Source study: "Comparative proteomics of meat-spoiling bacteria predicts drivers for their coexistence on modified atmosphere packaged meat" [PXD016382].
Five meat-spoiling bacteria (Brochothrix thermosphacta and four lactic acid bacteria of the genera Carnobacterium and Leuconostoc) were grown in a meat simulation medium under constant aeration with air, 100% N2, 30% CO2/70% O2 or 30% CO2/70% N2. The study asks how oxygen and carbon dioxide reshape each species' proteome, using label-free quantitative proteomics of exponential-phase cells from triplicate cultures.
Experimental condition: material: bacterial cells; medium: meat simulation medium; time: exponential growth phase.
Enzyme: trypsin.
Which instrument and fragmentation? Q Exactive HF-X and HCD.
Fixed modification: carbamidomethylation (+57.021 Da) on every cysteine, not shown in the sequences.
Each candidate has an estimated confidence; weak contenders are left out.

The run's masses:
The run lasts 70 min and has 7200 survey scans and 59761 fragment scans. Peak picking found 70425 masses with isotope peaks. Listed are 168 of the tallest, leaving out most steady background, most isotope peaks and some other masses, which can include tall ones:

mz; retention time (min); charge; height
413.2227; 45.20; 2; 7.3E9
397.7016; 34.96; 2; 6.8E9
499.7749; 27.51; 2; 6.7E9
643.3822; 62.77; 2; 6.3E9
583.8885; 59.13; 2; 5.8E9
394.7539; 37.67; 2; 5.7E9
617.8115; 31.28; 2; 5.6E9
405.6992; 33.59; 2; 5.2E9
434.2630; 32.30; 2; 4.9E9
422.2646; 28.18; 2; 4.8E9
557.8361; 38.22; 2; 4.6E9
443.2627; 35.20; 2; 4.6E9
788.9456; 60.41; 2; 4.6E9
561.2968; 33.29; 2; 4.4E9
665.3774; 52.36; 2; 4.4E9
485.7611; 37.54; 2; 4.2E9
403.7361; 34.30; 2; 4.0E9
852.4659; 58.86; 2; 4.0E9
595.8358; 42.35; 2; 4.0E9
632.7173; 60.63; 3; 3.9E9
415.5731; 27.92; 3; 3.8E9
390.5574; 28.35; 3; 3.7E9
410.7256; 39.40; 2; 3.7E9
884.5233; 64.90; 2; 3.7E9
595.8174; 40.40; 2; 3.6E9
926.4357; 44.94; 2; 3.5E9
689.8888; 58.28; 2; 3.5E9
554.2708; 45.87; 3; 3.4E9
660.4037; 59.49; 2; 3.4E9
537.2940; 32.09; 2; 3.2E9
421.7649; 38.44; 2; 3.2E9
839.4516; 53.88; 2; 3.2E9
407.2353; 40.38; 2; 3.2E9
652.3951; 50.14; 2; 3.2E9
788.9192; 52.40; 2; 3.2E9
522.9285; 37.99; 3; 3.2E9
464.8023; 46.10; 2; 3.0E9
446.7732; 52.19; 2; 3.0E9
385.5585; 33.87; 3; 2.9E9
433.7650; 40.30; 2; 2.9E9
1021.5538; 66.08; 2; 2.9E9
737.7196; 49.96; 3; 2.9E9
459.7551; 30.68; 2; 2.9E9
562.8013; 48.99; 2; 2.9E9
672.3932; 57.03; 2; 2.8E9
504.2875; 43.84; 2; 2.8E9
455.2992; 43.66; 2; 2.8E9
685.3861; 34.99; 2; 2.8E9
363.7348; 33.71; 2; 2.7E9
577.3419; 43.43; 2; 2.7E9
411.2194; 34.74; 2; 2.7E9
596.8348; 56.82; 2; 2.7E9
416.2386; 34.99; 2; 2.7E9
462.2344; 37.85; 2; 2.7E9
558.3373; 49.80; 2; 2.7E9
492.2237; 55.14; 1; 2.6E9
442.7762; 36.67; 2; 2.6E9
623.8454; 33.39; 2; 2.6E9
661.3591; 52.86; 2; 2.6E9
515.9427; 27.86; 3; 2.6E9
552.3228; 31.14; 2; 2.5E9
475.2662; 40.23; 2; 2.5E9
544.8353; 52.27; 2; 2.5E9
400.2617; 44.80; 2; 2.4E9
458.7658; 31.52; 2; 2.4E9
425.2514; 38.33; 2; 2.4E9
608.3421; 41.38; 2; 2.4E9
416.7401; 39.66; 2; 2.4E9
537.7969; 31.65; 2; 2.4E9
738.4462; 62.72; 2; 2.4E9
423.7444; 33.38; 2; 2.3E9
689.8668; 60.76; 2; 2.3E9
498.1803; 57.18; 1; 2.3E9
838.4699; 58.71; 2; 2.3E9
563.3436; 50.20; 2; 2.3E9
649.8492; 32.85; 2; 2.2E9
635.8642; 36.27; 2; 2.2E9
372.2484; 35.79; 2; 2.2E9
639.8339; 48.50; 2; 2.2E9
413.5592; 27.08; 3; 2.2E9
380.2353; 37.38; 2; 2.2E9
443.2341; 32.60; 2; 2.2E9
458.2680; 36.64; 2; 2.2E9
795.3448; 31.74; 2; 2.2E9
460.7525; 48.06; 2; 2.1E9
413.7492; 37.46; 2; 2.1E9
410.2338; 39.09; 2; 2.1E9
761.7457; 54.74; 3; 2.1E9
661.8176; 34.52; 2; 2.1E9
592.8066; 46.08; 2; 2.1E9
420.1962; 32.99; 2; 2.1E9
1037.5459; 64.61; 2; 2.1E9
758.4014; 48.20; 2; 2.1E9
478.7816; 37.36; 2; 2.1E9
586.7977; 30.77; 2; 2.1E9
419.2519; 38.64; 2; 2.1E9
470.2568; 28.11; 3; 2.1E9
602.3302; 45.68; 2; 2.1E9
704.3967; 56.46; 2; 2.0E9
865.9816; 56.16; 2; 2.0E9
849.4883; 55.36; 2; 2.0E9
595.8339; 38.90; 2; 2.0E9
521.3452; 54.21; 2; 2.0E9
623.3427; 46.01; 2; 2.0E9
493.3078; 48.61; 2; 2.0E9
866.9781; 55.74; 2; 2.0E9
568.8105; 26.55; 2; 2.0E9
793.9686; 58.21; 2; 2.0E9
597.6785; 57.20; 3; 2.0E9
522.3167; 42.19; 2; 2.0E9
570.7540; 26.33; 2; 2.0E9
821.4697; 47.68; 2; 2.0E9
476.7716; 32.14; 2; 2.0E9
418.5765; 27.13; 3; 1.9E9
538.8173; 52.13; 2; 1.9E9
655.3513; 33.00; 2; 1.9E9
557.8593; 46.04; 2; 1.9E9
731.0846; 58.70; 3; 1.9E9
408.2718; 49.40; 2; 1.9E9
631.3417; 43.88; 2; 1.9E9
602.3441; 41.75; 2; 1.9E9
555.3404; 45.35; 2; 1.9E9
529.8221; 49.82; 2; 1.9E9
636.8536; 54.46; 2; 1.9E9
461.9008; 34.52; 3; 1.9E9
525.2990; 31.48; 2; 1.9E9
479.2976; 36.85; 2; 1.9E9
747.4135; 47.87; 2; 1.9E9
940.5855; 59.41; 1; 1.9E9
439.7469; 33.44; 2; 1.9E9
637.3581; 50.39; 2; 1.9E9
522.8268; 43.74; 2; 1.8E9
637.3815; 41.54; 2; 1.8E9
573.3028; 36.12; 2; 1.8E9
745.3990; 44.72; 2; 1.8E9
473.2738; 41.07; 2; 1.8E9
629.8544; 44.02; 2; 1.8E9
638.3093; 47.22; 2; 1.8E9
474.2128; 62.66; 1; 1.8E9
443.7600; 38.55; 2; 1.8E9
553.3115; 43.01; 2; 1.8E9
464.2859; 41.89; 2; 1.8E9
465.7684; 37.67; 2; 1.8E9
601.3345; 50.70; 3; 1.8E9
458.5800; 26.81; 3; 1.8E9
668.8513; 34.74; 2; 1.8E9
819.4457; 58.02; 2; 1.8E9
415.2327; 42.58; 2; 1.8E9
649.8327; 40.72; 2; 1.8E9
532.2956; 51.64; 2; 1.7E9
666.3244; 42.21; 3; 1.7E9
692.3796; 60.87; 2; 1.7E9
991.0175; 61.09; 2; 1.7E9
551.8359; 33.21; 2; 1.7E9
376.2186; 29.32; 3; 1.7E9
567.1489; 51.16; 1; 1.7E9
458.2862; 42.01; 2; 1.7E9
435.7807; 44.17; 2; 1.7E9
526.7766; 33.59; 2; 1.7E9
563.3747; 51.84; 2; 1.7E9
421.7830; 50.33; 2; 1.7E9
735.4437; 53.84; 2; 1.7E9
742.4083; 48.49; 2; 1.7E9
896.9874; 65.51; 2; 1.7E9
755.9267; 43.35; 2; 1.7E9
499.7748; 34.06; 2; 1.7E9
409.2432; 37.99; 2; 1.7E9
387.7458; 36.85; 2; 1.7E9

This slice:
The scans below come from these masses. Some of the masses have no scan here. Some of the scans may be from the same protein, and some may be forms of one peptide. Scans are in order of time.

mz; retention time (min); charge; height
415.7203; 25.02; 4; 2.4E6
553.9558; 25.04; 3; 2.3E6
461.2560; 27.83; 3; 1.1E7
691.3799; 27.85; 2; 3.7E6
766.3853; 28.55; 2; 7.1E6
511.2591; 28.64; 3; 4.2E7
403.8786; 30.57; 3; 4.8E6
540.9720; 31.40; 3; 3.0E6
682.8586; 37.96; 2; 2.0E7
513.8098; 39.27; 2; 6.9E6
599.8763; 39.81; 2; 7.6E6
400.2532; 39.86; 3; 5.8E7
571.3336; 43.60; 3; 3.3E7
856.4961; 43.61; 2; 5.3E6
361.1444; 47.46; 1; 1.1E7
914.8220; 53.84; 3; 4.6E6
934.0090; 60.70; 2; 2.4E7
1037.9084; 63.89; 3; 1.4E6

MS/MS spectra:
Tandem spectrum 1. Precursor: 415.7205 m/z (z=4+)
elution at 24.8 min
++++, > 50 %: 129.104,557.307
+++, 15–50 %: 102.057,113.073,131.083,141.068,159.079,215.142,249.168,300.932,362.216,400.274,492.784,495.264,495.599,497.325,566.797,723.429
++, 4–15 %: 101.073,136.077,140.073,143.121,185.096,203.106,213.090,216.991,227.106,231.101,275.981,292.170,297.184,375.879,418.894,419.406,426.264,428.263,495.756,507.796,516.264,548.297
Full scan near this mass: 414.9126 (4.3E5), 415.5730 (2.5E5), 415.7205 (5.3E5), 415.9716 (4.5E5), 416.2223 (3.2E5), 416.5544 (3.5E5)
Identified fragments: 400.274 = y3 | 497.325 = y4 | 249.168 = y4++ | 723.429 = y6 | 362.216 = y6++ | 426.264 = y7++ | 507.796 = y8++ | 159.079 = b2 | 129.104 = y1-H2O | 141.068 = b2-H2O | 131.083 = a2 | 101.073 = imm Q | 102.057 = imm E | 136.077 = imm Y
Rank 1: GTQTEEYKPEPPRK [90%]

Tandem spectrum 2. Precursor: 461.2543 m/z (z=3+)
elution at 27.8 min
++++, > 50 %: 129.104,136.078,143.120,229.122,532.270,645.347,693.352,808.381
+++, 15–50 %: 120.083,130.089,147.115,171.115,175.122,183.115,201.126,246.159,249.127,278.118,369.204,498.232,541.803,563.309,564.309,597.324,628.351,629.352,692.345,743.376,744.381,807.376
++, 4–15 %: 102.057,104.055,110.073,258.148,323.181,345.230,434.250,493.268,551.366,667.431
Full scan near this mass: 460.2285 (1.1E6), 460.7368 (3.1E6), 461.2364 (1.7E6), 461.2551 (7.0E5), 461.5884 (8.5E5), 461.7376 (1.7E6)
Identified fragments: 147.115 = y1 | 551.366 = y4 | 541.803 = y11++ | 171.115 = b2 | 130.089 = y1-NH3 | 143.120 = a2 | 136.078 = imm Y
Rank 1: AVESGSGSGVIYKK [90%]

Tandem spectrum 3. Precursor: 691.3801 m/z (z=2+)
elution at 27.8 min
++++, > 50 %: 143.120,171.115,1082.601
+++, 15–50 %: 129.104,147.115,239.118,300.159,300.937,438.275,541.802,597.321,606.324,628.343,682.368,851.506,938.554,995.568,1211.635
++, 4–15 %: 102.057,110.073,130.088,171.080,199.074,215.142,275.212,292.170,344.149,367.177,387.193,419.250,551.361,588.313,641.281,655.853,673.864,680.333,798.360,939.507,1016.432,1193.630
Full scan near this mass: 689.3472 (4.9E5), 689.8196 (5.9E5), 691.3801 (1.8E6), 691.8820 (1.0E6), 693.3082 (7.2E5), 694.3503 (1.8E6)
Same neutral mass as scan 2, at another charge and at about the same time. The peaks in common include that scan's b2, y1, y4 and y11++.
Identified fragments: 147.115 = y1 | 275.212 = y2 | 438.275 = y3 | 551.361 = y4 | 851.506 = y8 | 938.554 = y9 | 995.568 = y10 | 1082.601 = y11 | 541.802 = y11++ | 1211.635 = y12 | 606.324 = y12++ | 655.853 = y13++ | 171.115 = b2 | 300.159 = b3 | 387.193 = b4 | 129.104 = y1-H2O | 130.088 = y1-NH3 | 1193.630 = y12-H2O | 597.321 = y12-H2O++ | 143.120 = a2 | 682.368 = precursor-H2O++ | 292.170 = internal-YK | 102.057 = imm E
Rank 1: AVESGSGSGVIYKK [99%]

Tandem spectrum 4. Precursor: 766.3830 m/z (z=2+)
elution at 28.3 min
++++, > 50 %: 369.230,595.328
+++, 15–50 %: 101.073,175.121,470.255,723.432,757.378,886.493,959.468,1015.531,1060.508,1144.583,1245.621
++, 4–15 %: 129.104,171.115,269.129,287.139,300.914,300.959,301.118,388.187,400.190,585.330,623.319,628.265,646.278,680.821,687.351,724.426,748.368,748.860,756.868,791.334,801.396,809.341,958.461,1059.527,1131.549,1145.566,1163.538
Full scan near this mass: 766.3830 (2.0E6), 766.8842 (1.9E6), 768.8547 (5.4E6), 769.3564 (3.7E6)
Identified fragments: 175.121 = y1 | 369.230 = y3 | 595.328 = y5 | 723.432 = y6 | 886.493 = y7 | 1015.531 = y8 | 1144.583 = y9 | 1245.621 = y10 | 623.319 = y10++ | 687.351 = y11++ | 287.139 = b3 | 388.187 = b4 | 646.278 = b6 | 809.341 = b7 | 1163.538 = b10 | 269.129 = b3-H2O | 628.265 = b6-H2O | 791.334 = b7-H2O | 757.378 = precursor-H2O++ | 101.073 = imm Q
Rank 1: GTQTEEYKPEPPR [99%]

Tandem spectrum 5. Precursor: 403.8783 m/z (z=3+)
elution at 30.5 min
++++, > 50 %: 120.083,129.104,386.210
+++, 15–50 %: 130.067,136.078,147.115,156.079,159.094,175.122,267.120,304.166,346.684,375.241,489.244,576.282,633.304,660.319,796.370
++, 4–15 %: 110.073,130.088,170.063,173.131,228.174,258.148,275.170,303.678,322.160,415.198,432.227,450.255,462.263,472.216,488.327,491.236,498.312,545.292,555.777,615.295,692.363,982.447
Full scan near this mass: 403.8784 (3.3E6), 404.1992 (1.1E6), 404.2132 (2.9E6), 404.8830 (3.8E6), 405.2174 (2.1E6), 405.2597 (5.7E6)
Identified fragments: 175.122 = y1 | 304.166 = y2 | 432.227 = y3 | 489.244 = y4 | 576.282 = y5 | 633.304 = y6 | 796.370 = y7 | 982.447 = y8 | 555.777 = y9++ | 228.174 = b2 | 415.198 = y3-NH3 | 615.295 = y6-H2O | 136.078 = imm Y | 159.094 = imm W
Rank 1: VKWYGSGQER [99%]

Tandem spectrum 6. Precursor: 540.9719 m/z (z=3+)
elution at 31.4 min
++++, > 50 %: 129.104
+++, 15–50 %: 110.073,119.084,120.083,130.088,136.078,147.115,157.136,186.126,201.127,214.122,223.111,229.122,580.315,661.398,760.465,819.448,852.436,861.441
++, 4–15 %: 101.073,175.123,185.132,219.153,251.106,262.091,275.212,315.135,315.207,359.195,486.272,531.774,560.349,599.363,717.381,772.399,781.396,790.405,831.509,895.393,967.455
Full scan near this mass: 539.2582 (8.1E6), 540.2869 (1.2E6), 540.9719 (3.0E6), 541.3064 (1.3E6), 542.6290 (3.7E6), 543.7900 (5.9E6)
Identified fragments: 147.115 = y1 | 275.212 = y2 | 560.349 = y5 | 661.398 = y6 | 760.465 = y7 | 831.509 = y8 | 315.207 = b3 | 790.405 = b8 | 861.441 = b9 | 129.104 = y1-H2O | 130.088 = y1-NH3 | 772.399 = b8-H2O | 359.195 = internal-SAVT
Rank 1: KVSVDSSSAVTDAVKK [90%]
Probable second peptide in the scan: LDAGSGFQGTK (2+), giving 229.122 = b2 | 580.315 = y5 | 781.396 = y8 | 852.436 = y9 | 967.455 = y10

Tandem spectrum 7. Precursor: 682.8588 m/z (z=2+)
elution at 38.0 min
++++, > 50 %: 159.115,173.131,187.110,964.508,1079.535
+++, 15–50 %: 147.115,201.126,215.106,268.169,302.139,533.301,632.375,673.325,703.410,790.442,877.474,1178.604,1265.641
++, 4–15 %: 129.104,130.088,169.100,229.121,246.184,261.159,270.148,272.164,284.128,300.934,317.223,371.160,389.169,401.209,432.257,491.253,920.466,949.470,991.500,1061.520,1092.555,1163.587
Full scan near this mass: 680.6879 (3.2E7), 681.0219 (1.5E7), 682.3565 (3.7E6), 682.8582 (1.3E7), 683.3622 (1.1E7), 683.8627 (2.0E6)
Identified fragments: 147.115 = y1 | 246.184 = y2 | 317.223 = y3 | 533.301 = y5 | 632.375 = y6 | 703.410 = y7 | 790.442 = y8 | 877.474 = y9 | 964.508 = y10 | 1079.535 = y11 | 1178.604 = y12 | 1265.641 = y13 | 187.110 = b2 | 401.209 = b4 | 129.104 = y1-H2O | 130.088 = y1-NH3 | 1061.520 = y11-H2O | 169.100 = b2-H2O | 268.169 = b3-H2O | 159.115 = a2 | 215.106 = internal-VD | 284.128 = internal-SVD-H2O | 302.139 = internal-SVD | 389.169 = internal-SVDS
Rank 1: VSVDSSSAVTDAVK [99%]
Probable second peptide in the scan: TVATANAMLTENK (2+), giving 201.126 = b2 | 261.159 = y2 | 272.164 = b3 | 491.253 = y4 | 920.466 = y8 | 991.500 = y9 | 1092.555 = y10 | 1163.587 = y11

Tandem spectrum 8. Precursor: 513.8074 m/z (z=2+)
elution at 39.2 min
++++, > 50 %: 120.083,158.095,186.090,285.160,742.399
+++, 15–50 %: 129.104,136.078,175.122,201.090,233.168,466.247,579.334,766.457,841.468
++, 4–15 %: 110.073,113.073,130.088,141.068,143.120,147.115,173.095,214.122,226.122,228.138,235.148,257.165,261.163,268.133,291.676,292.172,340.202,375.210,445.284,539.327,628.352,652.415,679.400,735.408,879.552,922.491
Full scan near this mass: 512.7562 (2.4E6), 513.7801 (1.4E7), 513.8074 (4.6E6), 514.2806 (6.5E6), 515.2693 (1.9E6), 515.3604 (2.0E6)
Identified fragments: 147.115 = y1 | 539.327 = y4 | 652.415 = y5 | 766.457 = y6 | 261.163 = b2 | 375.210 = b3 | 129.104 = y1-H2O | 130.088 = y1-NH3 | 233.168 = a2 | 120.083 = imm F | 136.078 = imm Y
Rank 1: FLNITYKK [90%]
Probable second peptide in the scan: NAVYIGAYR (2+), giving 175.122 = y1 | 186.090 = b2 | 285.160 = b3 | 466.247 = y4 | 579.334 = y5 | 742.399 = y6 | 841.468 = y7

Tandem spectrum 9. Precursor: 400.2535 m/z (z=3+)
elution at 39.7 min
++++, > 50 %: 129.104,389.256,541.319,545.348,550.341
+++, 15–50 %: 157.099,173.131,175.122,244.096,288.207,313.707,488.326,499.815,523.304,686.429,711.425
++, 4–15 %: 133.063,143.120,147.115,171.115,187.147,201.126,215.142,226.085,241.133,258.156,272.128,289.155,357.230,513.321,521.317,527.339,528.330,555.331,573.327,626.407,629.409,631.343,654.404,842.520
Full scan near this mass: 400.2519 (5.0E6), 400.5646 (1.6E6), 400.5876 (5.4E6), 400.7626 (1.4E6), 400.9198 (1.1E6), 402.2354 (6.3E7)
Identified fragments: 175.122 = y1 | 288.207 = y2 | 389.256 = y3 | 488.326 = y4 | 545.348 = y5 | 842.520 = y8 | 499.815 = y9++ | 550.341 = y10++ | 201.126 = b2 | 357.230 = b3 | 541.319 = b5 | 654.404 = b6 | 711.425 = b7 | 527.339 = y5-H2O | 523.304 = b5-H2O | 173.131 = a2 | 513.321 = a5 | 626.407 = a6 | 129.104 = internal-GV-CO | 143.120 = internal-LG-CO | 157.099 = internal-GV | 171.115 = internal-LG | 187.147 = internal-TL-CO | 215.142 = internal-TL
Rank 1: VTRPSLGVTLR [99%]

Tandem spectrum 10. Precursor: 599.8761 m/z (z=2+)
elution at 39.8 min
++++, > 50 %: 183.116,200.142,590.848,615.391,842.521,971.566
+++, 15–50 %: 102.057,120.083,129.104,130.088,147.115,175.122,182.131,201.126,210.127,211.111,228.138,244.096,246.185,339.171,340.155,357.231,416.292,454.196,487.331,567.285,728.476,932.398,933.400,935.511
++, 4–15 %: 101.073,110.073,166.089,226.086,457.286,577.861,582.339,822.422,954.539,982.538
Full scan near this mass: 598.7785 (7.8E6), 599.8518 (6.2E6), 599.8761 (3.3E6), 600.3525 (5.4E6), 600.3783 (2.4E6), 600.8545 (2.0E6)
The same neutral mass as scan 9, in a different charge state and at about the same time. The peaks in common include scan 9's b2, b3, y1 and y8.
Identified fragments: 175.122 = y1 | 842.521 = y8 | 201.126 = b2 | 357.231 = b3 | 183.116 = b2-H2O
Rank 1: VTRPSLGVTLR [90%]

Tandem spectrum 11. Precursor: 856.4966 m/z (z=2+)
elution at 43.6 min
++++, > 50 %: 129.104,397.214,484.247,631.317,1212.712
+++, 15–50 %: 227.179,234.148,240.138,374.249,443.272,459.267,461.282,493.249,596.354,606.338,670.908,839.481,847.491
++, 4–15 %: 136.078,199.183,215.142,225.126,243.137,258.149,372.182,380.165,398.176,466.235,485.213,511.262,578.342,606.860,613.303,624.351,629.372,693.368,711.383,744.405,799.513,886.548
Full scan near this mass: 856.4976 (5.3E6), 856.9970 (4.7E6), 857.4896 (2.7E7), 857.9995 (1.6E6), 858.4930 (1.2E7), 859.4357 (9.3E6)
Identified fragments: 799.513 = y7 | 886.548 = y8 | 1212.712 = y11 | 606.860 = y11++ | 670.908 = y12++ | 243.137 = b2 | 372.182 = b3 | 225.126 = b2-H2O | 215.142 = a2 | 847.491 = precursor-H2O++ | 511.262 = internal-PTQSP
Rank 1: ELEKPTQSPTLILSR [90%]

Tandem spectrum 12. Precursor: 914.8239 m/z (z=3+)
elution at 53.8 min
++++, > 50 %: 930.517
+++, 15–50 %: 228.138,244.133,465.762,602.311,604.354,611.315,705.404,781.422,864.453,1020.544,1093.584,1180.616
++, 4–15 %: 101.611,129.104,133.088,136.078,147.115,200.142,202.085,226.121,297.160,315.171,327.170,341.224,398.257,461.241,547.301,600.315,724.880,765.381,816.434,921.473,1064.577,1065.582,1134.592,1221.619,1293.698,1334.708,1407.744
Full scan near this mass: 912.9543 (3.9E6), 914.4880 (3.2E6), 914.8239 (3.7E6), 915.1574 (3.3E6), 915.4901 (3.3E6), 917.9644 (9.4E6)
Identified fragments: 147.115 = y1 | 604.354 = y6 | 705.404 = y7 | 930.517 = y9 | 465.762 = y9++ | 1093.584 = y10 | 547.301 = y10++ | 1180.616 = y11 | 1293.698 = y12 | 1407.744 = y13 | 398.257 = b3 | 765.381 = b6 | 864.453 = b7 | 921.473 = b8 | 461.241 = b8++ | 1020.544 = b9 | 1134.592 = b10 | 1221.619 = b11 | 611.315 = b11++ | 1334.708 = b12 | 724.880 = b13++ | 781.422 = b14++ | 129.104 = y1-H2O | 816.434 = y8-NH3 | 602.311 = b11-H2O++ | 200.142 = internal-IN-CO | 202.085 = internal-NS | 226.121 = internal-PQ | 228.138 = internal-IN | 297.160 = internal-NSI-H2O | 315.171 = internal-NSI | 327.170 = internal-PQT | 341.224 = internal-INI | 136.078 = imm Y
Rank 1: RLQYGM[Oxidation]VGVNSINISYPQTPFGGVK with an M+1 precursor [99%]

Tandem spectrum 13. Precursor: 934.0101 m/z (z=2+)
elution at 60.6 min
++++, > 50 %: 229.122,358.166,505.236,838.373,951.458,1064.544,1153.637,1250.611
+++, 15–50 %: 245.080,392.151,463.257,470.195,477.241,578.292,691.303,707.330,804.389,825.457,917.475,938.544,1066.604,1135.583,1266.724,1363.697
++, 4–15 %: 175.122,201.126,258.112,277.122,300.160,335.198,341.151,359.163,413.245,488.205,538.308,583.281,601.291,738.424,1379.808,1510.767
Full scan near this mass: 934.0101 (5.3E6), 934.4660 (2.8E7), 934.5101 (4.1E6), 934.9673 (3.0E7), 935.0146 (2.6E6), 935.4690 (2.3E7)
Identified fragments: 175.122 = y1 | 538.308 = y4 | 738.424 = y6 | 825.457 = y7 | 938.544 = y8 | 1066.604 = y9 | 1153.637 = y10 | 1266.724 = y11 | 1379.808 = y12 | 359.163 = b3 | 488.205 = b4 | 601.291 = b5 | 341.151 = b3-H2O | 470.195 = b4-H2O | 583.281 = b5-H2O
Rank 1: ETQELLSQLSSLSYIR [99%]

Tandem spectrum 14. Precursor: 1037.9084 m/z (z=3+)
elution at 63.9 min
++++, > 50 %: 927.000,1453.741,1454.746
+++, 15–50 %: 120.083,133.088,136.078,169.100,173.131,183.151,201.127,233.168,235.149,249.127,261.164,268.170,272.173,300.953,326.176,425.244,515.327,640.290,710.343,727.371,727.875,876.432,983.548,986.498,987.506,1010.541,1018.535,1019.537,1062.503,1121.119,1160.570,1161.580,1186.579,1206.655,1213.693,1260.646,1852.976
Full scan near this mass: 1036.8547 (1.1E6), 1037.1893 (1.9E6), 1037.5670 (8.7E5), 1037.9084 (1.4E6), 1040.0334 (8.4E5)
Identified fragments: 1213.693 = y11 | 1852.976 = y17 | 927.000 = y17++ | 983.548 = y18++ | 986.498 = y9-NH3 | 1010.541 = y19-NH3++ | 1454.746 = y28-H2O++ | 640.290 = internal-PINDAE | 120.083 = imm F | 987.506 = y9-NH3 M+1
Rank 1: LASAEVEGIGFAIPINDAEPIINSLEKN[Deamidated]GK with an M+1 precursor [25%]

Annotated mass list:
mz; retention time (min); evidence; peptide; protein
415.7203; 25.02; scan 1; GTQTEEYKPEPPRK; Serine protease (A0A1D2LMJ5)
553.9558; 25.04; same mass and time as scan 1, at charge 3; GTQTEEYKPEPPRK; Serine protease (A0A1D2LMJ5)
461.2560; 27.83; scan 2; AVESGSGSGVIYKK; Serine protease (A0A1D2LMJ5)
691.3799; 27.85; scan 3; AVESGSGSGVIYKK; Serine protease (A0A1D2LMJ5)
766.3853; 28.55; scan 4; GTQTEEYKPEPPR; Serine protease (A0A1D2LMJ5)
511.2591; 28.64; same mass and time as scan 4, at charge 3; GTQTEEYKPEPPR; Serine protease (A0A1D2LMJ5)
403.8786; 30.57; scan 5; VKWYGSGQER; Bacteriocin immunity protein (A0A291BVE8)
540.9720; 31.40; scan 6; KVSVDSSSAVTDAVKK; Serine protease (A0A1D2LMJ5)
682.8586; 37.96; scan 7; VSVDSSSAVTDAVK; Serine protease (A0A1D2LMJ5)
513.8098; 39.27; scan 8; FLNITYKK; davD
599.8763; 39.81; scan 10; VTRPSLGVTLR; Serine protease (A0A1D2LMJ5)
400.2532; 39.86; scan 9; VTRPSLGVTLR; Serine protease (A0A1D2LMJ5)
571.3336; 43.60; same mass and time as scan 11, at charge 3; ELEKPTQSPTLILSR; Bacteriocin immunity protein (A0A291BVE8)
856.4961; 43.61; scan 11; ELEKPTQSPTLILSR; Bacteriocin immunity protein (A0A291BVE8)
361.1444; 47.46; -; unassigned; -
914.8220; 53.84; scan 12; RLQYGM[Oxidation]VGVNSINISYPQTPFGGVK with an M+1 precursor; davD
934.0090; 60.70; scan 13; ETQELLSQLSSLSYIR; Bacteriocin immunity protein (A0A291BVE8)
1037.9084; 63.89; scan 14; LASAEVEGIGFAIPINDAEPIINSLEKN[Deamidated]GK with an M+1 precursor (only a guess); Serine protease (A0A1D2LMJ5), if the peptide is right

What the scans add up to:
- Scans 1, 2, 3, 4, 6, 7, 9 and 10: 6 peptides of Serine protease (CNY62_05420, A0A1D2LMJ5). These scans cover residues 21-34, 92-107, 144-157 and 332-342 of its 442 residues. Scan 14 may belong here too.
- Scans 5, 11 and 13: 3 peptides of Bacteriocin immunity protein (CNY62_01410, A0A291BVE8). These scans cover residues 11-20, 53-67 and 86-101 of its 104 residues.
- Scans 8 and 12: 2 peptides of Glutarate-semialdehyde dehydrogenase DavD (Ortholog succinate-semialdehyde dehydrogenase, gene gabD) (davD, A0A2X0R7P5). These scans cover residues 439-463 and 484-491 of its 491 residues.